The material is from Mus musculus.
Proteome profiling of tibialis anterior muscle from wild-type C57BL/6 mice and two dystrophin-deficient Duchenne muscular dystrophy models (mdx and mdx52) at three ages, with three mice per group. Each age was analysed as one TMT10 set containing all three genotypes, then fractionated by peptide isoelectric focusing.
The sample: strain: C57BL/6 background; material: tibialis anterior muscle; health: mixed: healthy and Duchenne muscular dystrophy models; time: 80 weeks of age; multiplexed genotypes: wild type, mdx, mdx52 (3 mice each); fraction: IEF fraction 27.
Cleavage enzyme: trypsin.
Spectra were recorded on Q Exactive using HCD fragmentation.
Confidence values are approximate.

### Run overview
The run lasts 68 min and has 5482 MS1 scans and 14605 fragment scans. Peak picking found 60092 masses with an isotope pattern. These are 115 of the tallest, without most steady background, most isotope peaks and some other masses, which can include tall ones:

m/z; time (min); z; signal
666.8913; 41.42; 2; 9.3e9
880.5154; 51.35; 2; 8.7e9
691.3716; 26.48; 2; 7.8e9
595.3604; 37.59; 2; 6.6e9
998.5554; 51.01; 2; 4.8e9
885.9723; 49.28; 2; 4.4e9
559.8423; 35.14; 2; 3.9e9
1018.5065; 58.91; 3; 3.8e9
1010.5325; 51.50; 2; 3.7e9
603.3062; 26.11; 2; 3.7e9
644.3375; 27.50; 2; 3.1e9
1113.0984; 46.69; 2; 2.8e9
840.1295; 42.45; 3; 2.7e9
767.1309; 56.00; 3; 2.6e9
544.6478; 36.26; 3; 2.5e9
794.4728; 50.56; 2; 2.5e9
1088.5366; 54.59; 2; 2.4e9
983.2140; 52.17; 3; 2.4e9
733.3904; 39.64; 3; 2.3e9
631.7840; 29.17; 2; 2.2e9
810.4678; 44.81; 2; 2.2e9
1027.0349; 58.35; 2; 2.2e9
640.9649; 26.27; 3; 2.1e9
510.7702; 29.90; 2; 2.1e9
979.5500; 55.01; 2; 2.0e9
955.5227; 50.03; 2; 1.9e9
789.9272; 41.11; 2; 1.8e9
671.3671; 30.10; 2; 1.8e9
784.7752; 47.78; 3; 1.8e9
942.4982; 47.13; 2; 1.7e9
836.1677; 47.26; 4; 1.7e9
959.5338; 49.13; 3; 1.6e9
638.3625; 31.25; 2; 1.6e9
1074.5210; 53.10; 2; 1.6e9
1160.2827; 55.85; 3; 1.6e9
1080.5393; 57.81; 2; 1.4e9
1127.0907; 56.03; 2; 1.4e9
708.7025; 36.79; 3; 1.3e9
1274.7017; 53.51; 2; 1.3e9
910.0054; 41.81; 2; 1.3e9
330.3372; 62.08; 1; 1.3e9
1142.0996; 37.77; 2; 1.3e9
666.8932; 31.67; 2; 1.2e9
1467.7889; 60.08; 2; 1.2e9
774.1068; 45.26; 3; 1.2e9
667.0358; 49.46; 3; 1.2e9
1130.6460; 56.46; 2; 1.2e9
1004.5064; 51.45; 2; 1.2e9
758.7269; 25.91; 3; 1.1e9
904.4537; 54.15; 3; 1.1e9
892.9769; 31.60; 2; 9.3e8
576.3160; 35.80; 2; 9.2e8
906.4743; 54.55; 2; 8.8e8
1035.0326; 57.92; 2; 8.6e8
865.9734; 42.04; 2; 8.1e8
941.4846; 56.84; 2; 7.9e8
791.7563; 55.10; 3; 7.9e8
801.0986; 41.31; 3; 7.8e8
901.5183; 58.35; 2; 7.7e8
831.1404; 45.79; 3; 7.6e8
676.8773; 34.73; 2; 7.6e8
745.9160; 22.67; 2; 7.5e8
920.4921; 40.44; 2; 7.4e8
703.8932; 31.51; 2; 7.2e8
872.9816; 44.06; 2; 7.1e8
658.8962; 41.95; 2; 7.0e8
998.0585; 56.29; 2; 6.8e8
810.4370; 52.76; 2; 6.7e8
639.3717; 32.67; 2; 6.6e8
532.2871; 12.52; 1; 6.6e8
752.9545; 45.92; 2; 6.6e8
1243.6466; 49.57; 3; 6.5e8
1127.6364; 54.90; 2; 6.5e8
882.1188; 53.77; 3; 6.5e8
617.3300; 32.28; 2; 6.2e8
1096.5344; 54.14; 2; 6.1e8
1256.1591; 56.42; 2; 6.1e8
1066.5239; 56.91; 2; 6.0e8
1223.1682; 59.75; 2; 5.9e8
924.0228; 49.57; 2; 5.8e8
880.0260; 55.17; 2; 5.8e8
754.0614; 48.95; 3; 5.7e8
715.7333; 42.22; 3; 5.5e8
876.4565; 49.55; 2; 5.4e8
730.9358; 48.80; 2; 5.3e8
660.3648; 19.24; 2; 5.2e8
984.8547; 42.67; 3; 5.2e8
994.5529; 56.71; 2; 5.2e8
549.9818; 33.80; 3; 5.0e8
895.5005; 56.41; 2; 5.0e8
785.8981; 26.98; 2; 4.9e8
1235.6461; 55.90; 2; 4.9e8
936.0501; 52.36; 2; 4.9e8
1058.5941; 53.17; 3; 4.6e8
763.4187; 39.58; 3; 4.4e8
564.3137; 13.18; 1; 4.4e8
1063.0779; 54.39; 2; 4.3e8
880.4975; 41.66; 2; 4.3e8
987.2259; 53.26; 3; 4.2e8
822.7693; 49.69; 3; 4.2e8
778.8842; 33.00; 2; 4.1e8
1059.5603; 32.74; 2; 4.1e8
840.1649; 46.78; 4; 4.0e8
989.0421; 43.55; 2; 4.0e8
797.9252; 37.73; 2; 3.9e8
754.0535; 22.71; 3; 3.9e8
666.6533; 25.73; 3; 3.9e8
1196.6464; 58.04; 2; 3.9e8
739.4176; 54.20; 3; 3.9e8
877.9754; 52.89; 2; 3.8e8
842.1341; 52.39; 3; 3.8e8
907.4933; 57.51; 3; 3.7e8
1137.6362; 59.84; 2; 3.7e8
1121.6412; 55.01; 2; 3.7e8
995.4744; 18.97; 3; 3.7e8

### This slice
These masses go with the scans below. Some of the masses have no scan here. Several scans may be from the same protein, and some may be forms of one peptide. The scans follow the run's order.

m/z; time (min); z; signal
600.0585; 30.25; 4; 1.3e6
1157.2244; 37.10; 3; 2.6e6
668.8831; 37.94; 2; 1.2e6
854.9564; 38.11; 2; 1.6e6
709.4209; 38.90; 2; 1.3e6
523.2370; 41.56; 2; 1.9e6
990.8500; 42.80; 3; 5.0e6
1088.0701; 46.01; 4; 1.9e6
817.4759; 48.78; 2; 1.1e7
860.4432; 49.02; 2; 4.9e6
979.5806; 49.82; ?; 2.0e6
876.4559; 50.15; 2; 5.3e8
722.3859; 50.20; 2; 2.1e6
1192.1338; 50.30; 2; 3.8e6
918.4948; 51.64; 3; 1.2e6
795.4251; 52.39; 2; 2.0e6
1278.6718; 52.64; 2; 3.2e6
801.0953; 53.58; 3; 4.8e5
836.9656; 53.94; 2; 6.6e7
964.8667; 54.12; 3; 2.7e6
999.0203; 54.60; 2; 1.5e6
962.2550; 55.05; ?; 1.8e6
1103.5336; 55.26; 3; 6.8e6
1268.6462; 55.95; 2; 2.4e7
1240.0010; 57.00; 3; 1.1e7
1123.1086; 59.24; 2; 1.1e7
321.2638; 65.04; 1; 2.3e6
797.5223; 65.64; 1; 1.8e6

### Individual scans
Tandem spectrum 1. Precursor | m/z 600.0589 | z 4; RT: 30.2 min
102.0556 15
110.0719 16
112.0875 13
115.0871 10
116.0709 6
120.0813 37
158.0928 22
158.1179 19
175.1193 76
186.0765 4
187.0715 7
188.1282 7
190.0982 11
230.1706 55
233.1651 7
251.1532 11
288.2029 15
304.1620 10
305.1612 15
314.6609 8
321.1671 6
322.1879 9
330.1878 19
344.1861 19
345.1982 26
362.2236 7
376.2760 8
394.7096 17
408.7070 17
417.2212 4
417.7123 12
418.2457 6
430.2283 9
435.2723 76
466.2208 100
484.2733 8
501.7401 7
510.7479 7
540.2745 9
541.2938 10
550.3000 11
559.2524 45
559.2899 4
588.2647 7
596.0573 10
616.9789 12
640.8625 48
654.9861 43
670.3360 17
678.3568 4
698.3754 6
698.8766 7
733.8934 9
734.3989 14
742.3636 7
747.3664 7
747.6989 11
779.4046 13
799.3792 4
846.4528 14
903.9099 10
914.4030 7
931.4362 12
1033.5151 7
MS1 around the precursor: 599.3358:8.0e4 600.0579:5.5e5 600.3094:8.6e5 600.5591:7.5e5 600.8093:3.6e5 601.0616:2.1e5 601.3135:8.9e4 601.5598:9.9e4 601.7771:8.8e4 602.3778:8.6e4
Peak identities:
mz,ion
175.1193,y(1) +R
322.1879,y(2) +F
435.2723,y(3) +L
550.3000,y(4) +D
678.3568,y(5) +Q
779.4046,y(6) +T
640.8625,y(9)^2 +GSK(tmt)
698.3754,y(10)^2 +D
733.8934,y(11)^2 +A
345.1982,b(1) +(tmt)-D
251.1532,b(2)^2 +R
344.1861,b(4)^2 +GE
408.7070,b(5)^2 +E
931.4362,b(6) +D
466.2208,b(6)^2
501.7401,b(7)^2 +A
559.2524,b(8)^2 +D
540.2745,b(11)^3 +GSK(tmt)
654.9861,b(14)^3 +TQD
158.0928,y(1)-17
305.1612,y(2)-17
418.2457,y(3)-17
484.2733,b(2)-17
541.2938,b(3)-17
670.3360,b(4)-17
799.3792,b(5)-17
914.4030,b(6)-17
187.0715,int GE
102.0556,immonium E
112.0875,immonium R-17
120.0813,immonium F
230.1706,intact tag
698.8766,y(10)^2 isotope
734.3989,y(11)^2 isotope
Best candidate: (tmt)-DRGEEDADGSK(tmt)TQDLFR (confident, 99%)

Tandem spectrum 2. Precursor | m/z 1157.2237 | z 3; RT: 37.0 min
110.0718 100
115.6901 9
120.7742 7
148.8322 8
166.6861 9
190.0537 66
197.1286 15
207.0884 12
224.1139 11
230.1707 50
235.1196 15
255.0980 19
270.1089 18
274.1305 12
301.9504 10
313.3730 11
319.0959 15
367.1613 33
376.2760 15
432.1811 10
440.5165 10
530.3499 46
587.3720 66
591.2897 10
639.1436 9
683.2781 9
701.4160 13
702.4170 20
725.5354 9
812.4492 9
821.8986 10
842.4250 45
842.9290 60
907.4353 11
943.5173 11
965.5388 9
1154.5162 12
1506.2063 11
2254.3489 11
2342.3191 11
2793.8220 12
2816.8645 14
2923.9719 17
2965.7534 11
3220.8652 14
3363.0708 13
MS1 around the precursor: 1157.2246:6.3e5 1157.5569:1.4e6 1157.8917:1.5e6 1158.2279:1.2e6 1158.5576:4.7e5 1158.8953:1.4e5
Peak identities:
mz,ion
376.2760,y(1) +K(tmt)
530.3499,y(3) +PG
587.3720,y(4) +G
701.4160,y(5) +N
943.5173,y(7) +NQ
842.4250,y(15)^2
190.0537,b(1) +(ac)-M(ox)
319.0959,b(2) +E
432.1811,b(3) +I
683.2781,b(5) +NH
812.4492,y(6)-17
255.0980,b(2)-64
235.1196,int HP
270.1089,int PGD
367.1613,int PPGD
110.0718,immonium H
230.1707,intact tag
842.9290,y(15)^2 isotope
Best candidate: (ac)-M(ox)EINHPDQLSVEHPTPPGDSSSLNQNGPGK(tmt) (probable, 90%)

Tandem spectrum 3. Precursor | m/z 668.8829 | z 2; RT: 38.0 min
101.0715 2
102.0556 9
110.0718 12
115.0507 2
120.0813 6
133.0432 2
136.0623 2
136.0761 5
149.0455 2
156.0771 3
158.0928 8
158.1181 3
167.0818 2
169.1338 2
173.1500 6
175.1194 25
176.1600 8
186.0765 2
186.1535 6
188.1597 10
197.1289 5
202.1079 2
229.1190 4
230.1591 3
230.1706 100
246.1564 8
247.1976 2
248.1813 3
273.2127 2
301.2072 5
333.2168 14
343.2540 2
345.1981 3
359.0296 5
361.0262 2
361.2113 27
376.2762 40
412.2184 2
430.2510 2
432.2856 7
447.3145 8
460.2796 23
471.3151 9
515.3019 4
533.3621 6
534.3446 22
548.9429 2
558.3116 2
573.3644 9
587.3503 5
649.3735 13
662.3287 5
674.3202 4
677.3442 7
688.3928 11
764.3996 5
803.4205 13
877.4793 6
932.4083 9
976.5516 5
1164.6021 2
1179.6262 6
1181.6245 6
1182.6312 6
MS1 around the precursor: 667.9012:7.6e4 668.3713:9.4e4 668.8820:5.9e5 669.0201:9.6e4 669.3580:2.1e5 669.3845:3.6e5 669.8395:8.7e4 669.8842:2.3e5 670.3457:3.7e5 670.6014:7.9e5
Peak identities:
mz,ion
376.2762,y(1) +K(tmt)
447.3145,y(2) +A
534.3446,y(3) +S
649.3735,y(4) +D
764.3996,y(5) +D
877.4793,y(6) +L
976.5516,y(7) +V
361.2113,b(1) +(tmt)-M
460.2796,b(2) +V
573.3644,b(3) +L
688.3928,b(4) +D
803.4205,b(5) +D
333.2168,a(1)
432.2856,a(2)
230.1706,intact tag
Best candidate: (tmt)-MVLDDSAK(tmt) (confident, 99%)

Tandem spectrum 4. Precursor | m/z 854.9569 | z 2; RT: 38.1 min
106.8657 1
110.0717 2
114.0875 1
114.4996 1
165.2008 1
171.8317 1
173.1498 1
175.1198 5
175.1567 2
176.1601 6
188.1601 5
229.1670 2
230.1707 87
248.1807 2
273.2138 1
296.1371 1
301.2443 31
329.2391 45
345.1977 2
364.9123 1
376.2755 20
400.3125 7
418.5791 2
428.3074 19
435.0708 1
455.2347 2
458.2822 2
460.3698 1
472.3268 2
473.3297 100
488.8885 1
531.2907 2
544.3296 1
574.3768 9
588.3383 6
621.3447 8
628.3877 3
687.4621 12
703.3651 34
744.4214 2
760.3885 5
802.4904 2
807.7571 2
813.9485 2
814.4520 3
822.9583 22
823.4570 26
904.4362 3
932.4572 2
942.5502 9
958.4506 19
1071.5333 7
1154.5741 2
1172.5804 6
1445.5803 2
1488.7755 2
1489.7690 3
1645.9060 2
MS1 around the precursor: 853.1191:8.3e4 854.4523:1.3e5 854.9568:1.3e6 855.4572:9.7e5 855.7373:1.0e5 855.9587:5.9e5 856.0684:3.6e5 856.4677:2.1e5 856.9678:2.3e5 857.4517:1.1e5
Peak identities:
mz,ion
376.2755,y(1) +K(tmt)
473.3297,y(2) +P
574.3768,y(3) +T
687.4621,y(4) +L
802.4904,y(5) +D
329.2391,b(1) +(tmt)-V
428.3074,b(2) +V
588.3383,b(3) +C(cam)
703.3651,b(4) +D
760.3885,b(5) +G
942.5502,y(7)-64
958.4506,b(7)-64
1071.5333,b(8)-64
1172.5804,b(9)-64
301.2443,a(1)
400.3125,a(2)
822.9583,precursor-64^2
230.1707,intact tag
823.4570,precursor-64^2 isotope
Best candidate: (tmt)-VVC(cam)DGM(ox)DLTPK(tmt) (confident, 99%)

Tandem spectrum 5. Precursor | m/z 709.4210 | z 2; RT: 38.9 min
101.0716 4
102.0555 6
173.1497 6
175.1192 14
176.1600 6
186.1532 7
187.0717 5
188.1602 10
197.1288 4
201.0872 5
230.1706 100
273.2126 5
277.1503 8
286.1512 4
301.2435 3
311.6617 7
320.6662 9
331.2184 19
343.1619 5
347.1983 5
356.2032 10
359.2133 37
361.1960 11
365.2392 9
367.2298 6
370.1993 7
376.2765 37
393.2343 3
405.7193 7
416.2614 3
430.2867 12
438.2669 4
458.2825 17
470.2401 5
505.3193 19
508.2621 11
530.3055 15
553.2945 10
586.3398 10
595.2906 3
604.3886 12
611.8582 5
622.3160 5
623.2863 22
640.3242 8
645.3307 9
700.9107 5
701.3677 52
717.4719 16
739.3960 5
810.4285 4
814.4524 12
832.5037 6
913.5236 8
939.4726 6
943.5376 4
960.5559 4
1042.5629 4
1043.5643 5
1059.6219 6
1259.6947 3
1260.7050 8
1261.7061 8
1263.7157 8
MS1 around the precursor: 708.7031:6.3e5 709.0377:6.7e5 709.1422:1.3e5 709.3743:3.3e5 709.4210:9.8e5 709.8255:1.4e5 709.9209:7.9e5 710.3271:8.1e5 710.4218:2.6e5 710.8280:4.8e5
Peak identities:
mz,ion
376.2765,y(1) +K(tmt)
505.3193,y(2) +E
604.3886,y(3) +V
717.4719,y(4) +I
832.5037,y(5) +D
960.5559,y(6) +Q
1059.6219,y(7) +V
359.2133,b(1) +(tmt)-E
458.2825,b(2) +V
586.3398,b(3) +Q
701.3677,b(4) +D
814.4524,b(5) +I
913.5236,b(6) +V
1042.5629,b(7) +E
943.5376,y(6)-17
331.2184,a(1)
430.2867,a(2)
700.9107,precursor-17^2
343.1619,int VQD
101.0716,immonium Q
102.0555,immonium E
230.1706,intact tag
1043.5643,b(7) isotope
Best candidate: (tmt)-EVQDIVEK(tmt) (confident, 99%)
Looks chimeric with: (tmt)-HADSVAELGEQIDNLQR, 3+, precursor 708.70. Ions: y(1) 175.1192, y(3) 416.2614, b(2) 438.2669, y(4) 530.3055, b(3) 553.2945, b(4) 640.3242, y(5) 645.3307, b(5) 739.3960, b(6) 810.4285, b(7) 939.4726

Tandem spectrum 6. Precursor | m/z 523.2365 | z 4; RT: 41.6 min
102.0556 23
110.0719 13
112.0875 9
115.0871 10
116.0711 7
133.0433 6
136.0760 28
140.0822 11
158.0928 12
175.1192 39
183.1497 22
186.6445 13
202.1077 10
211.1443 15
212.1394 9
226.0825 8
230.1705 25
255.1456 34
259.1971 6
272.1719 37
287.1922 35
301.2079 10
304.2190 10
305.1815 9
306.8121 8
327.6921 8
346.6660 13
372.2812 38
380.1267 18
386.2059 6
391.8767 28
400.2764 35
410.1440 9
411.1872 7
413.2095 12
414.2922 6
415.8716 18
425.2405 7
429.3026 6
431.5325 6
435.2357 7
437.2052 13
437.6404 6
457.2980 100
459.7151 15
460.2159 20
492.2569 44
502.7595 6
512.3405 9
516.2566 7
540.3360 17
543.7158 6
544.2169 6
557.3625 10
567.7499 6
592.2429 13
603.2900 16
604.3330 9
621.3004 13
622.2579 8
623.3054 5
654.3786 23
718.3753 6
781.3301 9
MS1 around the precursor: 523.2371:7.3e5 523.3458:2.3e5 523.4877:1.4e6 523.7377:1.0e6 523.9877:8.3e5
Peak identities:
mz,ion
175.1192,y(1) +R
272.1719,y(2) +P
435.2357,y(3) +Y
492.2569,y(4) +G
621.3004,y(5) +E
781.3301,y(6) +C(cam)
622.2579,y(10)^2
287.1922,b(1) +(tmt)-G
400.2764,b(2) +I
457.2980,b(3) +G
604.3330,b(4) +M(ox)
718.3753,b(5) +N
158.0928,y(1)-17
255.1456,y(2)-17
603.2900,y(5)-18
540.3360,b(4)-64
654.3786,b(5)-64
259.1971,a(1)
372.2812,a(2)
429.3026,a(3)
183.1497,int PL-28
211.1443,int PL
102.0556,immonium E
112.0875,immonium R-17
133.0433,immonium C(cam)
136.0760,immonium Y
230.1705,intact tag
Best candidate: (tmt)-GIGM(ox)NEPLVDC(cam)EGYPR with a calcium ion in place of two protons (+37.947 Da); the site is not settled (probable, 90%)

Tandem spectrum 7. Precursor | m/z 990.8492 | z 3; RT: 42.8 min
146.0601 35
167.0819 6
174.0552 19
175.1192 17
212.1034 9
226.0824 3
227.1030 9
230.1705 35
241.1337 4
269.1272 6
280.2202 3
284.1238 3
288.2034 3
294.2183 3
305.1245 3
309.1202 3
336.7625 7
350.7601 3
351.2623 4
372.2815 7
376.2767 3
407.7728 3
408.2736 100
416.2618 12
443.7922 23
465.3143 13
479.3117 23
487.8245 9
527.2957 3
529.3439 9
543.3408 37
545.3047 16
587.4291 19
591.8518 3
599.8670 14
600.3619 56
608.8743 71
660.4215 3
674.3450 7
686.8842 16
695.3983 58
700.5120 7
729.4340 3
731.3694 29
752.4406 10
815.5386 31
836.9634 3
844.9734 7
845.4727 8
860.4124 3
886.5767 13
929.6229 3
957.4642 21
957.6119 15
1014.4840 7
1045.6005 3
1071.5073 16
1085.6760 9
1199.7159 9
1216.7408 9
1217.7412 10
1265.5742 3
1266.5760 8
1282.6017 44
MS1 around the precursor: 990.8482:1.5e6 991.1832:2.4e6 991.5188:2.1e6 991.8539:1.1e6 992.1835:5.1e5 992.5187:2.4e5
Peak identities:
mz,ion
175.1192,y(1) +R
288.2034,y(2) +I
416.2618,y(3) +Q
545.3047,y(4) +E
674.3450,y(5) +E
731.3694,y(6) +G
860.4124,y(7) +E
957.4642,y(8) +P
1014.4840,y(9) +G
1071.5073,y(10) +G
1282.6017,y(12) +PN
587.4291,b(1) +(tmt)-K(tmt)
294.2183,b(1)^2
700.5120,b(2) +I
350.7601,b(2)^2
815.5386,b(3) +D
408.2736,b(3)^2
886.5767,b(4) +A
443.7922,b(4)^2
957.6119,b(5) +A
479.3117,b(5)^2
1085.6760,b(6) +Q
543.3408,b(6)^2
1199.7159,b(7) +N
600.3619,b(7)^2
695.3983,b(8)^2 +W(kyn)
844.9734,b(11)^2 +LAD
527.2957,y(4)-18
1265.5742,y(12)-17
591.8518,b(7)-17^2
686.8842,b(8)-17^2
929.6229,a(5)
212.1034,int PN
227.1030,int PE
269.1272,int PNG
284.1238,int ADP
305.1245,int NW(kyn)
230.1705,intact tag
845.4727,b(11)^2 isotope
Best candidate: (tmt)-K(tmt)IDAAQNW(kyn)LADPNGGPEGEEQIR (probable, 90%)

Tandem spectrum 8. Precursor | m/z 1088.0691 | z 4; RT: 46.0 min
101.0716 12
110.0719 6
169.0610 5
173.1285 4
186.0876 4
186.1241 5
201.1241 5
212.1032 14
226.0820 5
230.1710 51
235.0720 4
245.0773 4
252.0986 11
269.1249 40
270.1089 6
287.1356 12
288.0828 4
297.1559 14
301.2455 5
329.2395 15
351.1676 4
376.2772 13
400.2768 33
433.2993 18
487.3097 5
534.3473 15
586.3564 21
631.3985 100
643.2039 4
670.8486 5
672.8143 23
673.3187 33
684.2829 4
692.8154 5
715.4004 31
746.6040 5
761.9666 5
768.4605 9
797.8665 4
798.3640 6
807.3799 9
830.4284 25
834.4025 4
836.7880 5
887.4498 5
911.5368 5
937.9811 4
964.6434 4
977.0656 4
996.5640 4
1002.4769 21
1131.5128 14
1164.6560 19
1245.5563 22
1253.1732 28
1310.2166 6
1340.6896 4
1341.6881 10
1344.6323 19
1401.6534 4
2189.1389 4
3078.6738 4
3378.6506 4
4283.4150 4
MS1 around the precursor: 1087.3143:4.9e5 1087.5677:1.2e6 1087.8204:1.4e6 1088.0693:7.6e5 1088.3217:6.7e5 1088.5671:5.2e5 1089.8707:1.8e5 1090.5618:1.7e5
Peak identities:
mz,ion
376.2772,y(1) +K(tmt)
433.2993,y(2) +G
534.3473,y(3) +T
631.3985,y(4) +P
768.4605,y(5) +H
996.5640,y(7) +EV
1164.6560,y(9) +PA
329.2395,b(1) +(tmt)-V
400.2768,b(2) +A
586.3564,b(3) +W
715.4004,b(4) +E
830.4284,b(5) +D
887.4498,b(6) +G
1002.4769,b(7) +D
1131.5128,b(8) +E
1245.5563,b(9) +N
1344.6323,b(10) +V
1401.6534,b(11) +G
301.2455,a(1)
173.1285,int TV-28
186.0876,int GQ
201.1241,int TV
245.0773,int ED
269.1249,int GQT-18
287.1356,int GQT
288.0828,int DGD
297.1559,int PAQ
487.3097,int EK(tmt)
684.2829,int PAQEEE
101.0716,immonium Q
110.0719,immonium H
230.1710,intact tag
Best candidate: (tmt)-VAWEDGDENVGQTVIPAQEEEGIEK(tmt)PAEVHPTGK(tmt) selected as M+3 (likely, 70%) / (tmt)-VAWEDGDENVGQTVIPAQ(deam)EEEGIEK(tmt)PAEVHPTGK(tmt) selected as M+2 (unlikely, 25%)
Deamidation and a 13C precursor both add about 1 Da.

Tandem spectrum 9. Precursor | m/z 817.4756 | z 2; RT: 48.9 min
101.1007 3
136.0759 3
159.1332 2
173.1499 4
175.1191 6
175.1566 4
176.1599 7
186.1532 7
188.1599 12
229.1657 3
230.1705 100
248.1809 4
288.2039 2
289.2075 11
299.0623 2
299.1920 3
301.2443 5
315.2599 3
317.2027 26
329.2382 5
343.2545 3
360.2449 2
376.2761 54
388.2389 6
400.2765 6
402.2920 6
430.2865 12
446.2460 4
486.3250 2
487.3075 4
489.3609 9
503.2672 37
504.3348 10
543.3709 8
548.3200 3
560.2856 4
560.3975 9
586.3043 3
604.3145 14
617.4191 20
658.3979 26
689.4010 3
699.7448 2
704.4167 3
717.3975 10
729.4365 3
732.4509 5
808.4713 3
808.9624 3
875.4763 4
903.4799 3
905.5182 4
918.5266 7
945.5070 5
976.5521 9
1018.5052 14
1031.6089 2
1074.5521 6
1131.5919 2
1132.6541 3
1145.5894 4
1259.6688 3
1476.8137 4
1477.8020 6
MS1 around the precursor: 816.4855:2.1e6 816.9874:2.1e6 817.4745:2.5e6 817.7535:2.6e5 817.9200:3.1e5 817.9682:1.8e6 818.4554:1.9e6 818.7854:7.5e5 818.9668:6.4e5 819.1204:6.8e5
Peak identities:
mz,ion
376.2761,y(1) +K(tmt)
489.3609,y(2) +I
560.3975,y(3) +A
905.5182,y(6) +SEE
976.5521,y(7) +A
317.2027,b(1) +(tmt)-S
430.2865,b(2) +L
543.3709,b(3) +L
658.3979,b(4) +D
729.4365,b(5) +A
945.5070,b(7) +SE
1074.5521,b(8) +E
1145.5894,b(9) +A
289.2075,a(1)
402.2920,a(2)
808.4713,precursor-18^2
808.9624,precursor-17^2
230.1705,intact tag
Best candidate: (tmt)-SLLDASEEAIK(tmt) (confident, 99%)
Looks chimeric with: (tmt)-SADTLWDIQK(tmt), 2+, precursor 817.96. Ions: b(2) 388.2389, b(3) 503.2672, y(2) 504.3348, b(4) 604.3145, y(3) 617.4191, b(5) 717.3975, y(4) 732.4509, b(6) 903.4799, y(5) 918.5266, b(7) 1018.5052, y(6) 1031.6089, b(8) 1131.5919, y(7) 1132.6541

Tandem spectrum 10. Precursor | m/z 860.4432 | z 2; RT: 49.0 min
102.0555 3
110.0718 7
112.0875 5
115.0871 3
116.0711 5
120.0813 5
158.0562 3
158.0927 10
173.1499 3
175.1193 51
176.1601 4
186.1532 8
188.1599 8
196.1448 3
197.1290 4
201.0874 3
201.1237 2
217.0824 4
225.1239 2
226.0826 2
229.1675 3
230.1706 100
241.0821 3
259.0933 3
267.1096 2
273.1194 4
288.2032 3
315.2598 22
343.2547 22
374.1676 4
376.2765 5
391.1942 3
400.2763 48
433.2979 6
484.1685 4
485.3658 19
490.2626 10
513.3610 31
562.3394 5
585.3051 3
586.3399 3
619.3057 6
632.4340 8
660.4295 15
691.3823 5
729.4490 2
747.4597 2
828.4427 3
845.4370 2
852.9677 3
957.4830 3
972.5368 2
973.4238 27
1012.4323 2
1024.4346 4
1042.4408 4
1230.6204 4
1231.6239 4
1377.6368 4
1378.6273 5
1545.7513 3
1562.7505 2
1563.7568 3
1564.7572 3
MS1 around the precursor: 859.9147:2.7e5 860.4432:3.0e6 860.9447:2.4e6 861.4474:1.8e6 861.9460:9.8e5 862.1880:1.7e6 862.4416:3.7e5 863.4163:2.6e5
Peak identities:
mz,ion
175.1193,y(1) +R
391.1942,y(3) +TD
490.2626,y(4) +V
619.3057,y(5) +E
973.4238,y(8) +E(-h2o)NE
1377.6368,y(12)
343.2547,b(1) +(tmt)-I
400.2763,b(2) +G
513.3610,b(3) +I
660.4295,b(4) +F
747.4597,b(5) +S
972.5368,b(7) +E(-h2o)N
1230.6204,b(9) +EE
158.0927,y(1)-17
273.1194,y(2)-17
374.1676,y(3)-17
1042.4408,y(9)-18
729.4490,b(5)-18
315.2598,a(1)
485.3658,a(3)
632.4340,a(4)
201.1237,int VT
217.0824,int TD
226.0826,int E(-h2o)N
241.0821,int EE-18
259.0933,int EE
484.1685,int E(-h2o)NEE
102.0555,immonium E
112.0875,immonium R-17
120.0813,immonium F
230.1706,intact tag
1231.6239,b(9) isotope
Best candidate: (tmt)-IGIFSE(-h2o)NEEVTDR (likely, 75%) / (tmt)-IGIFSENE(-h2o)EVTDR (unlikely, 10%)
The doubt is over which residue is modified.

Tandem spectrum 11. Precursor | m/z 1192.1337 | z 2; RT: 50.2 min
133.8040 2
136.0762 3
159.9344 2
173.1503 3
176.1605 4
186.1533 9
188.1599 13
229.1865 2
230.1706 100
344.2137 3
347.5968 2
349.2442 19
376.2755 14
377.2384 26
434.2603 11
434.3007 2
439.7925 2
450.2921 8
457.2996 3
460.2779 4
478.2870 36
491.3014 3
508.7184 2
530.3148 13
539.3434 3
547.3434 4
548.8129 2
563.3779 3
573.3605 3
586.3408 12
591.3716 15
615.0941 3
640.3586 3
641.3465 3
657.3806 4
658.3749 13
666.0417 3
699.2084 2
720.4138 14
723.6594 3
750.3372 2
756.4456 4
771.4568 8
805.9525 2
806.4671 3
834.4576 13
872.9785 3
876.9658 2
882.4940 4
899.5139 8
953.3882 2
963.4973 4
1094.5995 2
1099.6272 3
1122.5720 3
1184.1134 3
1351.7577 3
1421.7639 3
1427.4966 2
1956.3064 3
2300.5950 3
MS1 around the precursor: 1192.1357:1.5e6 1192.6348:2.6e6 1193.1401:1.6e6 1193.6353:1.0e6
Peak identities:
mz,ion
376.2755,y(1) +K(tmt)
530.3148,y(3) +D(-h2o)G
658.3749,y(4) +Q
771.4568,y(5) +I
899.5139,y(6) +Q
1099.6272,y(8) +TV
377.2384,b(1) +(tmt)-F
478.2870,b(2) +T
591.3716,b(3) +I
720.4138,b(4) +E
834.4576,b(5) +N
963.4973,b(6) +E
640.3586,y(4)-18
641.3465,y(4)-17
882.4940,y(6)-17
460.2779,b(2)-18
573.3605,b(3)-18
349.2442,a(1)
450.2921,a(2)
563.3779,a(3)
806.4671,a(5)
136.0762,immonium Y
230.1706,intact tag
Best candidate: (tmt)-FTIENEGTYTVQIQD(-h2o)GK(tmt) (probable, 85%)

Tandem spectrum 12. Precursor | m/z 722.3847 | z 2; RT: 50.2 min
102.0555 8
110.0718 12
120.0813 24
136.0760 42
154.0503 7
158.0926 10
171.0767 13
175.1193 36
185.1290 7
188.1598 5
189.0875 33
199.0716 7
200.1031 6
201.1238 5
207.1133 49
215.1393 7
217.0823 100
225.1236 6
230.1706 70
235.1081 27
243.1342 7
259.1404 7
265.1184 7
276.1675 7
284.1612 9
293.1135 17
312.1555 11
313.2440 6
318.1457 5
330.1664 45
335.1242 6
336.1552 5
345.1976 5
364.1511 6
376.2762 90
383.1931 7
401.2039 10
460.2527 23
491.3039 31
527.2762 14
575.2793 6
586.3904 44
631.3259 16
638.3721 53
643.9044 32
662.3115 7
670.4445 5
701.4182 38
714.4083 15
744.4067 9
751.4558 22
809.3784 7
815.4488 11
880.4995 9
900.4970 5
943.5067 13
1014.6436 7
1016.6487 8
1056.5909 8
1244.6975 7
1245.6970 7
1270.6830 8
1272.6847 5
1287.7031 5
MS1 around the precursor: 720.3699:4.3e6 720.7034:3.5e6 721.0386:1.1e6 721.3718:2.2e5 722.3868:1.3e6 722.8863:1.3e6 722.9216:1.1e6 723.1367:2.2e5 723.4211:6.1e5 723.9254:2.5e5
Peak identities:
mz,ion
376.2762,y(1) +K(tmt)
491.3039,y(2) +D
638.3721,y(3) +F
751.4558,y(4) +I
880.4995,y(5) +E
217.0823,b(2) +SE
330.1664,b(3) +L
401.2039,b(4) +A
199.0716,b(2)-18
312.1555,b(3)-18
383.1931,b(4)-18
189.0875,a(2)
185.1290,int LA
207.1133,int AY-28
215.1393,int EL-28
225.1236,int EL-18
235.1081,int AY
243.1342,int EL
265.1184,int YE-28
293.1135,int YE
364.1511,int AYE
102.0555,immonium E
120.0813,immonium F
136.0760,immonium Y
230.1706,intact tag
Best candidate: SELAYEIFDK(tmt) (confident, 99%)

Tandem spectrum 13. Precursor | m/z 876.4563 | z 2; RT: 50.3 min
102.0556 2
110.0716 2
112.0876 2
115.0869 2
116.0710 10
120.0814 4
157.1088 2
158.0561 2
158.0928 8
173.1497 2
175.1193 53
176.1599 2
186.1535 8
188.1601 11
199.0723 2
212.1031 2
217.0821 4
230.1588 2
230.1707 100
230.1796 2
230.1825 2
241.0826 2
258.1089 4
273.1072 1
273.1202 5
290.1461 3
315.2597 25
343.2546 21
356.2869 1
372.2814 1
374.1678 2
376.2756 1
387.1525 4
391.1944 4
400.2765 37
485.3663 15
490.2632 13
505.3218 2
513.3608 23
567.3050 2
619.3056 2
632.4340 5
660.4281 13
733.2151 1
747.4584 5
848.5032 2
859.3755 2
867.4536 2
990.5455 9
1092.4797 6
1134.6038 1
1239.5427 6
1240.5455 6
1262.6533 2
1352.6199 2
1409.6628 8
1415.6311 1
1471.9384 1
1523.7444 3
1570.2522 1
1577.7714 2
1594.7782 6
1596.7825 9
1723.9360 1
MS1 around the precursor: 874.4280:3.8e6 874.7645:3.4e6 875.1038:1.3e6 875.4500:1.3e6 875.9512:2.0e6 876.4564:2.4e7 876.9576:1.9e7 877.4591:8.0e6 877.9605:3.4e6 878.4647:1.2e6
Peak identities:
mz,ion
175.1193,y(1) +R
290.1461,y(2) +D
391.1944,y(3) +T
490.2632,y(4) +V
619.3056,y(5) +E
1092.4797,y(9)
1239.5427,y(10) +F
1409.6628,y(12) +GI
343.2546,b(1) +(tmt)-I
400.2765,b(2) +G
513.3608,b(3) +I
660.4281,b(4) +F
747.4584,b(5) +S
990.5455,b(7) +EN
1262.6533,b(9) +E(me)E
157.1088,y(1)-18
158.0928,y(1)-17
273.1202,y(2)-17
374.1678,y(3)-17
859.3755,y(7)-17
315.2597,a(1)
372.2814,a(2)
485.3663,a(3)
632.4340,a(4)
867.4536,precursor-18^2
199.0723,int SE-18
217.0821,int SE
258.1089,int NE(me)
273.1072,int E(me)E
387.1525,int ENE(me)
102.0556,immonium E
112.0876,immonium R-17
120.0814,immonium F
230.1707,intact tag
1240.5455,y(10) isotope
Best candidate: (tmt)-IGIFSENE(me)EVTDR (probable, 90%)

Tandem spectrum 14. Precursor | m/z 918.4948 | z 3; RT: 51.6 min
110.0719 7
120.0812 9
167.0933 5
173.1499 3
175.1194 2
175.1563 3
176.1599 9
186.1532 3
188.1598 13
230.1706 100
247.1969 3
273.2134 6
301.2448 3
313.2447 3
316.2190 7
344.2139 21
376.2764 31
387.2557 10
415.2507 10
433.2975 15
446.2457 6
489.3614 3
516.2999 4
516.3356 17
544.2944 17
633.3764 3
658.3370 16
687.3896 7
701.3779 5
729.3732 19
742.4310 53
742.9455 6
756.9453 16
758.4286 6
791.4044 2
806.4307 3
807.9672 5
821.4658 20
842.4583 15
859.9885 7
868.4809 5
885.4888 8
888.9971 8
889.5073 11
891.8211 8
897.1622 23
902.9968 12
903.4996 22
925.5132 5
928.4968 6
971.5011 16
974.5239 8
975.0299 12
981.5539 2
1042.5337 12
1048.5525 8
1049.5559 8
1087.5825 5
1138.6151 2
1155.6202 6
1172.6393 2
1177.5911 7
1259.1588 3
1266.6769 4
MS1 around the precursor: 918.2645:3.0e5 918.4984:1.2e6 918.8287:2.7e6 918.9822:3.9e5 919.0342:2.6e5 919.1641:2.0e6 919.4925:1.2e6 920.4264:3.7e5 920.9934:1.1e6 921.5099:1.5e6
Peak identities:
mz,ion
376.2764,y(1) +K(tmt)
433.2975,y(2) +G
806.4307,y(5) +PEM(ox)
344.2139,b(1) +(tmt)-N
415.2507,b(2) +A
544.2944,b(3) +E
658.3370,b(4) +N
729.3732,b(5) +A
842.4583,b(6) +I
971.5011,b(7) +E
1042.5337,b(8) +A
1155.6202,b(9) +L
756.9453,b(10)^2 +K(tmt)
821.4658,b(11)^2 +E
902.9968,b(12)^2 +Y
974.5239,b(13)^2 +E(me)
1087.5825,b(15)^2 +PE
516.3356,y(3)-64
742.4310,y(5)-64
885.4888,y(6)-64
1048.5525,y(7)-64
1177.5911,y(8)-64
316.2190,a(1)
387.2557,a(2)
516.2999,a(3)
701.3779,a(5)
897.1622,precursor-64^3
230.1706,intact tag
903.4996,b(12)^2 isotope
975.0299,b(13)^2 isotope
1049.5559,y(7)-64 isotope
Best candidate: (tmt)-NAENAIEALK(tmt)EYE(me)PEM(ox)GK(tmt) (probable, 85%)

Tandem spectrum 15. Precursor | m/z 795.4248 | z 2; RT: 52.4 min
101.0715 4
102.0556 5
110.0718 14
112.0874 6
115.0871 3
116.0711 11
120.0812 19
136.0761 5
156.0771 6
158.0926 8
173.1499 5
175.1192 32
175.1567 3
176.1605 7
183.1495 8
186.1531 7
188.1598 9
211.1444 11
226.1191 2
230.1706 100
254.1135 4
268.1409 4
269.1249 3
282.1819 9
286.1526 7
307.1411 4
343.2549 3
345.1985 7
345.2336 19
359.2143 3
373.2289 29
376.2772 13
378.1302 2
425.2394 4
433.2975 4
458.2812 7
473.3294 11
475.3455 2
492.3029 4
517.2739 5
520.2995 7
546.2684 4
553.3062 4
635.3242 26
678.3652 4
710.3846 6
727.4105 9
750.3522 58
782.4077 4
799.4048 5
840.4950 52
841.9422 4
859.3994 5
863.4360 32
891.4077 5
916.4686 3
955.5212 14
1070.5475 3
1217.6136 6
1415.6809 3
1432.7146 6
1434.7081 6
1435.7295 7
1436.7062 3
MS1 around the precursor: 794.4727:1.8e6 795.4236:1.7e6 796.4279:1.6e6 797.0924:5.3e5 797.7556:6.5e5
Peak identities:
mz,ion
175.1192,y(1) +R
517.2739,y(4) +AE(me)Q
727.4105,y(6) +PL
840.4950,y(7) +L
955.5212,y(8) +D
1070.5475,y(9) +D
1217.6136,y(10) +F
373.2289,b(1) +(tmt)-E(me)
520.2995,b(2) +F
635.3242,b(3) +D
750.3522,b(4) +D
863.4360,b(5) +L
158.0926,y(1)-17
286.1526,y(2)-17
710.3846,y(6)-17
345.2336,a(1)
492.3029,a(2)
183.1495,int LP-28
211.1444,int LP
282.1819,int PLA
378.1302,int FDD
425.2394,int PLAE(me)
101.0715,immonium Q
112.0874,immonium R-17
120.0812,immonium F
230.1706,intact tag
Best candidate: (tmt)-E(me)FDDLPLAE(me)QR (probable, 90%)

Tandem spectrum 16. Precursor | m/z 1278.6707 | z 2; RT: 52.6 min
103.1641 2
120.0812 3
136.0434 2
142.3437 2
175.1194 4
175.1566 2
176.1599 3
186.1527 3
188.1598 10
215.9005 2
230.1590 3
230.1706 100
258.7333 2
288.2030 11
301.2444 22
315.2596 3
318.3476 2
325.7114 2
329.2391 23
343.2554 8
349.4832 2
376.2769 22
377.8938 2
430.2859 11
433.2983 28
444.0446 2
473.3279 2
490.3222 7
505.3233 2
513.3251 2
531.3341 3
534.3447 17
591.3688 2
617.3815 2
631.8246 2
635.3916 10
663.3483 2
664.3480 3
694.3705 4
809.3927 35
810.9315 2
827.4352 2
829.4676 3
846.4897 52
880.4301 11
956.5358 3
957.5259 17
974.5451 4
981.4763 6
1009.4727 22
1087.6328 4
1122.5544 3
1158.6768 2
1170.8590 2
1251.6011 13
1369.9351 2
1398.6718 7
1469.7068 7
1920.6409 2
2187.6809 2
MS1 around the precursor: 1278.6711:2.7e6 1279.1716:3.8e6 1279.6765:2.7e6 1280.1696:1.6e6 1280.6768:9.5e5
Peak identities:
mz,ion
376.2769,y(1) +K(tmt)
433.2983,y(2) +G
534.3447,y(3) +T
635.3916,y(4) +T
846.4897,y(6) +PN
974.5451,y(7) +Q
1087.6328,y(8) +I
1158.6768,y(9) +A
329.2391,b(1) +(tmt)-V
430.2859,b(2) +T
531.3341,b(3) +T
694.3705,b(4) +M(diox)
809.3927,b(5) +D
880.4301,b(6) +A
1009.4727,b(7) +E
1122.5544,b(8) +L
1251.6011,b(9) +E
1398.6718,b(10) +F
1469.7068,b(11) +A
617.3815,y(4)-18
829.4676,y(6)-17
956.5358,y(7)-18
957.5259,y(7)-17
513.3251,b(3)-18
301.2444,a(1)
981.4763,a(7)
120.0812,immonium F
230.1706,intact tag
Best candidate: (tmt)-VTTM(diox)DAELEFAIQPNTTGK(tmt) (probable, 90%)

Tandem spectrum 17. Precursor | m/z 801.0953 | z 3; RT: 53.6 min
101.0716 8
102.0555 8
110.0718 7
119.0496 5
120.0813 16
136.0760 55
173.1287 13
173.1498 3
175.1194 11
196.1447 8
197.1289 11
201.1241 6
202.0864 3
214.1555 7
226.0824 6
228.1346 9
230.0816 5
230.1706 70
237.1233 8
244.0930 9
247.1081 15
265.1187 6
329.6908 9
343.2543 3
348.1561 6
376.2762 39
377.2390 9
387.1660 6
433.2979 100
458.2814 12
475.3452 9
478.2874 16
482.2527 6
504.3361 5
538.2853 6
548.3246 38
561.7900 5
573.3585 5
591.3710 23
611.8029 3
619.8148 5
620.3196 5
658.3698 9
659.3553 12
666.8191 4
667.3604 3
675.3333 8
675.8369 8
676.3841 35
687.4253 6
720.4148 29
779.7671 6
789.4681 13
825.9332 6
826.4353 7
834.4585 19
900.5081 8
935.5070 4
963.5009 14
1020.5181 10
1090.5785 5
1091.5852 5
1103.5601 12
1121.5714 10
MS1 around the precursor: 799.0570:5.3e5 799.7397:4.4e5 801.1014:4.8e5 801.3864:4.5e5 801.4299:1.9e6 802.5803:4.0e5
Compared with scan 11, this peptide measures about 18.01 Da heavier. The peaks in common include that scan's b(1), b(2), b(3), b(4), b(5), b(6) and y(1). Shifted by that mass: scan 11's y(3) to 548.3246, y(4) to 676.3841, y(5) to 789.4681.
Peak identities:
mz,ion
376.2762,y(1) +K(tmt)
433.2979,y(2) +G
548.3246,y(3) +D
676.3841,y(4) +Q
789.4681,y(5) +I
377.2390,b(1) +(tmt)-F
478.2874,b(2) +T
591.3710,b(3) +I
720.4148,b(4) +E
834.4585,b(5) +N
963.5009,b(6) +E
1020.5181,b(7) +G
1121.5714,b(8) +T
658.3698,y(4)-18
659.3553,y(4)-17
329.6908,y(4)-18^2
900.5081,y(6)-17
573.3585,b(3)-18
1103.5601,b(8)-18
935.5070,a(6)
173.1287,int TV-28
201.1241,int TV
226.0824,int EN-18
228.1346,int VQ
237.1233,int TY-28
244.0930,int EN
247.1081,int TY-18
265.1187,int TY
101.0716,immonium Q
102.0555,immonium E
120.0813,immonium F
136.0760,immonium Y
230.1706,intact tag
Best candidate: (tmt)-FTIENEGTYTVQIQDGK(tmt) (confident, 99%)

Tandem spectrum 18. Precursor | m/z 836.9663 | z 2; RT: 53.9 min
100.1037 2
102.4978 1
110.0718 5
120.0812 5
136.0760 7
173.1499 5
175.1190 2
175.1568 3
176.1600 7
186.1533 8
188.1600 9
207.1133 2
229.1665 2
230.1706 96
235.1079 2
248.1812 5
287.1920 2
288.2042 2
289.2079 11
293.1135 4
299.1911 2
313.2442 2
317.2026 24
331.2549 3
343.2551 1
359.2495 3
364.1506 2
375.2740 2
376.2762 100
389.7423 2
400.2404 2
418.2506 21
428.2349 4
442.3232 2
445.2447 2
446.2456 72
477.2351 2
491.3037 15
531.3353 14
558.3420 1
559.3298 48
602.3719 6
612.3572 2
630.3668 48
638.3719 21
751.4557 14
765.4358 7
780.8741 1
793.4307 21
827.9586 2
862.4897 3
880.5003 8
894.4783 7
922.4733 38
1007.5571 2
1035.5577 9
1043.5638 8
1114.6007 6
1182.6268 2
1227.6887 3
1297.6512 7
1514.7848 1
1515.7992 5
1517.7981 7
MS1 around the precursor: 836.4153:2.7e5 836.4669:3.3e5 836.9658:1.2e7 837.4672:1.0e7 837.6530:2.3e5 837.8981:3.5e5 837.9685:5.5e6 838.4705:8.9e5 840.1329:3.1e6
Against scan 12, this peptide measures about 229.16 Da heavier. Recurring here: that scan's y(1), y(2), y(3), y(4) and y(5). Moved by the same mass: that scan's b(2) to 446.2456, b(3) to 559.3298, b(4) to 630.3668.
Peak identities:
mz,ion
376.2762,y(1) +K(tmt)
491.3037,y(2) +D
638.3719,y(3) +F
751.4557,y(4) +I
880.5003,y(5) +E
1043.5638,y(6) +Y
1114.6007,y(7) +A
1227.6887,y(8) +L
317.2026,b(1) +(tmt)-S
446.2456,b(2) +E
559.3298,b(3) +L
630.3668,b(4) +A
793.4307,b(5) +Y
922.4733,b(6) +E
1035.5577,b(7) +I
1182.6268,b(8) +F
1297.6512,b(9) +D
359.2495,y(1)-17
862.4897,y(5)-18
428.2349,b(2)-18
612.3572,b(4)-18
289.2079,a(1)
418.2506,a(2)
531.3353,a(3)
602.3719,a(4)
765.4358,a(5)
894.4783,a(6)
1007.5571,a(7)
827.9586,precursor-18^2
207.1133,int AY-28
235.1079,int AY
293.1135,int YE
364.1506,int AYE
477.2351,int ELAY
120.0812,immonium F
136.0760,immonium Y
230.1706,intact tag
Best candidate: (tmt)-SELAYEIFDK(tmt) (confident, 99%)

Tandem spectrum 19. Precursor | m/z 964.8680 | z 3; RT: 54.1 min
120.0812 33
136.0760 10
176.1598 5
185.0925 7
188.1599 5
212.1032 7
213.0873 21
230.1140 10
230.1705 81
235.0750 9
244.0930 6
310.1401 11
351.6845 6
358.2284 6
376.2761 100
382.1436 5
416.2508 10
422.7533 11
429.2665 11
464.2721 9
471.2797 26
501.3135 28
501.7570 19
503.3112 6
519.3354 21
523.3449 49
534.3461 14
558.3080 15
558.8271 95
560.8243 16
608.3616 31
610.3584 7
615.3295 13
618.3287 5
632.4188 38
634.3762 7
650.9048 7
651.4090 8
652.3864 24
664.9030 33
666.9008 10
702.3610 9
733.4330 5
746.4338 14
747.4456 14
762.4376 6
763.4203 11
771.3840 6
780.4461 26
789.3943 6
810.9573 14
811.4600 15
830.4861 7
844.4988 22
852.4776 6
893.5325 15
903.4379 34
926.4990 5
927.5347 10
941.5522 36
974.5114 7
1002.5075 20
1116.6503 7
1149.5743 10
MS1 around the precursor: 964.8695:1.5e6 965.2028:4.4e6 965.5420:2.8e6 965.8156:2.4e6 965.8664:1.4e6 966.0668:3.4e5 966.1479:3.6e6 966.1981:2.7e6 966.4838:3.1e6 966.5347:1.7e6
Peak identities:
mz,ion
376.2761,y(1) +K(tmt)
519.3354,y(2) +E(me)
632.4188,y(3) +L
747.4456,y(4) +D
844.4988,y(5) +P
422.7533,y(5)^2
941.5522,y(6) +P
471.2797,y(6)^2
416.2508,b(1) +(tmt)-W
501.3135,b(4)^2 +LK(tmt)D
1116.6503,b(5) +D
558.8271,b(5)^2
608.3616,b(6)^2 +V
664.9030,b(7)^2 +L
746.4338,b(8)^2 +Y
810.9573,b(9)^2 +E
852.4776,b(10)-18^2
185.0925,int PD-28
213.0873,int PD
310.1401,int PPD
136.0760,immonium Y
230.1705,intact tag
811.4600,b(9)^2 isotope
Best candidate: (tmt)-WLK(tmt)DDVLYETETPPDLE(me)K(tmt) (probable, 90%)

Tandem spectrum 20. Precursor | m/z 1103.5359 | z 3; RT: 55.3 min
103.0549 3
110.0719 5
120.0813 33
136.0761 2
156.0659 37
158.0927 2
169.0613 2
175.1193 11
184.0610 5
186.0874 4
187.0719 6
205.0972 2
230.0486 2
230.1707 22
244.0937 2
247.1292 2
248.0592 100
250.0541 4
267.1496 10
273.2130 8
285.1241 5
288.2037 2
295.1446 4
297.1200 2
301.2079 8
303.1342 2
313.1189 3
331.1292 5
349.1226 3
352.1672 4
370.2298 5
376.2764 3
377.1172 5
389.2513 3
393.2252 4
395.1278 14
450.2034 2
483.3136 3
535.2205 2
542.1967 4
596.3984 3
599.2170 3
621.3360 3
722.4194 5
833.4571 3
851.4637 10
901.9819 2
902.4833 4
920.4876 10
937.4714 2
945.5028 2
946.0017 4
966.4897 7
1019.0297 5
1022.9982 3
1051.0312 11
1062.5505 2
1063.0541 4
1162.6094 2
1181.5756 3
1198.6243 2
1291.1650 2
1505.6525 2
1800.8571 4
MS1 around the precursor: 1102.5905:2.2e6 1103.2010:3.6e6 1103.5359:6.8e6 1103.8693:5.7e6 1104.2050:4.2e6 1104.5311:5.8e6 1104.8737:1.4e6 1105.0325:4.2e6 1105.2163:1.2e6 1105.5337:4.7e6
Peak identities:
mz,ion
175.1193,y(1) +R
288.2037,y(2) +L
389.2513,y(3) +T
722.4194,y(6) +GLY
851.4637,y(7) +E
966.4897,y(8) +D
158.0927,y(1)-17
833.4571,y(7)-18
110.0719,immonium H
120.0813,immonium F
136.0761,immonium Y
230.1707,intact tag
Best candidate: (tmt)-M(ox)FFGEGQASLSFSHLNK(succ)DDEGLYTLR selected as M+1 (possible, 40%)

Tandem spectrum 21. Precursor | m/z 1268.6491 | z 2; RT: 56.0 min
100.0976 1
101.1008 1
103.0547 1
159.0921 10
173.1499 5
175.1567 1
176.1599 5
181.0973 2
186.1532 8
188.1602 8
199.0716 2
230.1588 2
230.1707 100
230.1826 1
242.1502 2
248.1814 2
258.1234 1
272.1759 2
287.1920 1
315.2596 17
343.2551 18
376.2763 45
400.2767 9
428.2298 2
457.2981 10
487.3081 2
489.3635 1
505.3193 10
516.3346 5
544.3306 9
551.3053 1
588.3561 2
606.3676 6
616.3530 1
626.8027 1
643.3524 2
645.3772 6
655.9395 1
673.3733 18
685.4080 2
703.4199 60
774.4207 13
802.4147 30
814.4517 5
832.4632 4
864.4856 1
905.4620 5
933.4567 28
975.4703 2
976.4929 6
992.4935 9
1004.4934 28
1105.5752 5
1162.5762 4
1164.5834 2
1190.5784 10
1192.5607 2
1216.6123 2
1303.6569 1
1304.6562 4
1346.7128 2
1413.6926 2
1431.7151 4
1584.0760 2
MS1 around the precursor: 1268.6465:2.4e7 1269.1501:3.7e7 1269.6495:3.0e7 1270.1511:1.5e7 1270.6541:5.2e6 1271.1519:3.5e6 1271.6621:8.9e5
Peak identities:
mz,ion
376.2763,y(1) +K(tmt)
505.3193,y(2) +E
606.3676,y(3) +T
703.4199,y(4) +P
832.4632,y(5) +E
992.4935,y(6) +C(cam)
1105.5752,y(7) +I
1346.7128,y(9) +LQ
343.2551,b(1) +(tmt)-I
400.2767,b(2) +G
457.2981,b(3) +G
544.3306,b(4) +S
673.3733,b(5) +E
802.4147,b(6) +E
933.4567,b(7) +M
1004.4934,b(8) +A
1190.5784,b(9) +W
1303.6569,b(10) +L
1431.7151,b(11) +Q
487.3081,y(2)-18
588.3561,y(3)-18
685.4080,y(4)-18
814.4517,y(5)-18
975.4703,y(6)-17
1216.6123,y(8)-17
315.2596,a(1)
516.3346,a(4)
645.3772,a(5)
774.4207,a(6)
905.4620,a(7)
976.4929,a(8)
1162.5762,a(9)
242.1502,int LQ
258.1234,int AW
428.2298,int WLQ
159.0921,immonium W
230.1707,intact tag
Best candidate: (tmt)-IGGSEEMAWLQIC(cam)EPTEK(tmt) (confident, 99%)

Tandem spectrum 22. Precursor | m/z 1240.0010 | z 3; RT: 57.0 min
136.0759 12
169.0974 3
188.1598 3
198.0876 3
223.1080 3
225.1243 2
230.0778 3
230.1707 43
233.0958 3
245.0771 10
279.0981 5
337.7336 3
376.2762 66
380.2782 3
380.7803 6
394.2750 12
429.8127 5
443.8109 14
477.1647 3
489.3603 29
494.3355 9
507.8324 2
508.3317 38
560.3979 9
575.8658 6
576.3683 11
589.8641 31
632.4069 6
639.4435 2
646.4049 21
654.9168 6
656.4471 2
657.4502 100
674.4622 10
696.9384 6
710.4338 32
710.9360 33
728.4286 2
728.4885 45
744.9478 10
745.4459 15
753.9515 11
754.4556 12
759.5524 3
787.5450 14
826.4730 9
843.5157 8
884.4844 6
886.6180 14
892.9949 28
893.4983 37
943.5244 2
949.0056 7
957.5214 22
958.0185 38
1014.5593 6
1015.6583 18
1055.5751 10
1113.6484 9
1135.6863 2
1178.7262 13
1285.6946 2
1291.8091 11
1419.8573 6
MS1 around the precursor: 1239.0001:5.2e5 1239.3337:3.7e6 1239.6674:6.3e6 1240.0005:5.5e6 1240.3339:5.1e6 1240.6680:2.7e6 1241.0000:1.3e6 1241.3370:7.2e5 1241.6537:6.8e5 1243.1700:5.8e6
Peak identities:
mz,ion
376.2762,y(1) +K(tmt)
489.3603,y(2) +L
560.3979,y(3) +A
657.4502,y(4) +P
728.4885,y(5) +A
843.5157,y(6) +D
1113.6484,y(9) +GVN
1285.6946,y(11) +GD
674.4622,b(2) +(tmt)-SK(tmt)
337.7336,b(2)^2
787.5450,b(3) +I
394.2750,b(3)^2
886.6180,b(4) +V
443.8109,b(4)^2
1015.6583,b(5) +E
508.3317,b(5)^2
1178.7262,b(6) +Y
589.8641,b(6)^2
1291.8091,b(7) +L
646.4049,b(7)^2
1419.8573,b(8) +Q
710.4338,b(8)^2
753.9515,b(9)^2 +S
892.9949,b(11)^2 +YD
957.5214,b(12)^2 +E
639.4435,y(4)-18
656.4471,b(2)-18
744.9478,b(9)-18^2
884.4844,b(11)-17^2
949.0056,b(12)-17^2
1055.5751,b(14)-18^2
759.5524,a(3)
169.0974,int AP
230.0778,int ND
233.0958,int MT
245.0771,int DE
279.0981,int YD
136.0759,immonium Y
230.1707,intact tag
710.9360,b(8)^2 isotope
745.4459,b(9)-18^2 isotope
754.4556,b(9)^2 isotope
893.4983,b(11)^2 isotope
958.0185,b(12)^2 isotope
Best candidate: (tmt)-SK(tmt)IVEYLQSYDEITAMTGDGVNDAPALK(tmt) selected as M+2 (confident, 99%)

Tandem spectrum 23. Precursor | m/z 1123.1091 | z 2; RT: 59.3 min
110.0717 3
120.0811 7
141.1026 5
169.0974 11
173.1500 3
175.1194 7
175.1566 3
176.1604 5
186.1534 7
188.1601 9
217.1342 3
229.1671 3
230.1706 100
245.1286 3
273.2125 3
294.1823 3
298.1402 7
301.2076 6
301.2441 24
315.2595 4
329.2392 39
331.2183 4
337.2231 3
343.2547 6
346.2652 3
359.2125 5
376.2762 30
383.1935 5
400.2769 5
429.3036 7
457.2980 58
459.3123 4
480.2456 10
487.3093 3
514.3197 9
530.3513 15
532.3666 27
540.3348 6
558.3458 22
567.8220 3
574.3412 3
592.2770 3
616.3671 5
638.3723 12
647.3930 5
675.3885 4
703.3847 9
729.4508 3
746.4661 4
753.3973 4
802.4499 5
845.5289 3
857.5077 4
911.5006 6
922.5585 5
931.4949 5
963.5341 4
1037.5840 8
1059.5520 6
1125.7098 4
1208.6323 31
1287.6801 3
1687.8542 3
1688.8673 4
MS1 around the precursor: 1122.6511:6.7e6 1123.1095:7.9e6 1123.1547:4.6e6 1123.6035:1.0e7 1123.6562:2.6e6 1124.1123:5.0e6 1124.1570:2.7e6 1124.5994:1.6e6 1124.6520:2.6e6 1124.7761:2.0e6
Peak identities:
mz,ion
175.1194,y(1) +R
911.5006,y(7)
1208.6323,y(10) +PAE
329.2392,b(1) +(tmt)-V
457.2980,b(2) +Q
558.3458,b(3) +T
922.5585,b(7)
1037.5840,b(8) +D
540.3348,b(3)-18
638.3723,b(4)-17
301.2441,a(1)
429.3036,a(2)
530.3513,a(3)
141.1026,int PA-28
169.0974,int PA
298.1402,int PAE
383.1935,int PAVD
480.2456,int PPAVD
592.2770,int PAEFF
120.0811,immonium F
230.1706,intact tag
Best candidate: (tmt)-VQTPPAVDPAEFFVLTER (probable, 90%)

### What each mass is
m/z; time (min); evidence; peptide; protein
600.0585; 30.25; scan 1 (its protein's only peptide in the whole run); (tmt)-DRGEEDADGSK(tmt)TQDLFR; Eif4g1 (rests on one peptide)
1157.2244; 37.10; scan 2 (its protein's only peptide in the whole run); (ac)-M(ox)EINHPDQLSVEHPTPPGDSSSLNQNGPGK(tmt); Txlnb (rests on one peptide)
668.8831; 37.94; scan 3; (tmt)-MVLDDSAK(tmt); Atp2a1
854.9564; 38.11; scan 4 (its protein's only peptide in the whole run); (tmt)-VVC(cam)DGM(ox)DLTPK(tmt); Dgkz (rests on one peptide)
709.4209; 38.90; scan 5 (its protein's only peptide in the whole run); (tmt)-EVQDIVEK(tmt); Rabgef1 (rests on one peptide)
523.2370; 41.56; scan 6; (tmt)-GIGM(ox)NEPLVDC(cam)EGYPR + a calcium ion in place of two protons (+37.947 Da) (site open); Psmd9
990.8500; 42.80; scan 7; (tmt)-K(tmt)IDAAQNW(kyn)LADPNGGPEGEEQIR; Vcl
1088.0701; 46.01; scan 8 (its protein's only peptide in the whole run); (tmt)-VAWEDGDENVGQTVIPAQEEEGIEK(tmt)PAEVHPTGK(tmt) selected as M+3 (uncertain); Ddrgk1 (rests on one peptide)
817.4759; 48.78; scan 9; (tmt)-SLLDASEEAIK(tmt); Vcl
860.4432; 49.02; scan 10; (tmt)-IGIFSE(-h2o)NEEVTDR (site uncertain); Atp2a1
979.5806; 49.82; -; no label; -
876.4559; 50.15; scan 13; (tmt)-IGIFSENE(me)EVTDR; Atp2a1
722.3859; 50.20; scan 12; SELAYEIFDK(tmt); Myom2
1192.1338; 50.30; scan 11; (tmt)-FTIENEGTYTVQIQD(-h2o)GK(tmt); Myom2
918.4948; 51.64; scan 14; (tmt)-NAENAIEALK(tmt)EYE(me)PEM(ox)GK(tmt); Atp2a1 (or a close relative)
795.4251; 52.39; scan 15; (tmt)-E(me)FDDLPLAE(me)QR; Atp2a1
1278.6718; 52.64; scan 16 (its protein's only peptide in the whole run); (tmt)-VTTM(diox)DAELEFAIQPNTTGK(tmt); Msn (or a close relative) (rests on one peptide)
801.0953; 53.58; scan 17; (tmt)-FTIENEGTYTVQIQDGK(tmt); Myom2
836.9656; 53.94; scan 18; (tmt)-SELAYEIFDK(tmt); Myom2
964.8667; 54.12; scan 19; (tmt)-WLK(tmt)DDVLYETETPPDLE(me)K(tmt); Myom2
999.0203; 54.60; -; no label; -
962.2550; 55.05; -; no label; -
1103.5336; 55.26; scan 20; (tmt)-M(ox)FFGEGQASLSFSHLNK(succ)DDEGLYTLR selected as M+1 (only a guess); Myom2, if the peptide is right
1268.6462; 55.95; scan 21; (tmt)-IGGSEEMAWLQIC(cam)EPTEK(tmt); Myom2
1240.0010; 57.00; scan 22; (tmt)-SK(tmt)IVEYLQSYDEITAMTGDGVNDAPALK(tmt) selected as M+2; Atp2a1
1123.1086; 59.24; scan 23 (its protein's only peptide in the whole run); (tmt)-VQTPPAVDPAEFFVLTER; Mrps26 (rests on one peptide)
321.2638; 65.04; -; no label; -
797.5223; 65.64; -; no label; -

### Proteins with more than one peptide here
- Scans 3, 10, 13, 14, 15 and 22: 5 peptides of Sarcoplasmic/endoplasmic reticulum calcium ATPase 1 (Atp2a1, Q8R429). These scans cover residues 111-128, 576-583, 639-651, 657-667 and 685-712 of its 994 residues. 1 of the peptides could also come from a close relative.
- Scans 7 and 9: 2 peptides of Vinculin (Vcl, Q64727). These scans cover residues 387-409 and 721-731 of its 1066 residues.
- Scans 11, 12, 17, 18, 19 and 21: 4 peptides of Myomesin 2 (Myom2, Q14BI5). These scans cover residues 1020-1029, 1080-1096, 1163-1180 and 1279-1296 of its 1463 residues. Scan 20 may belong here too.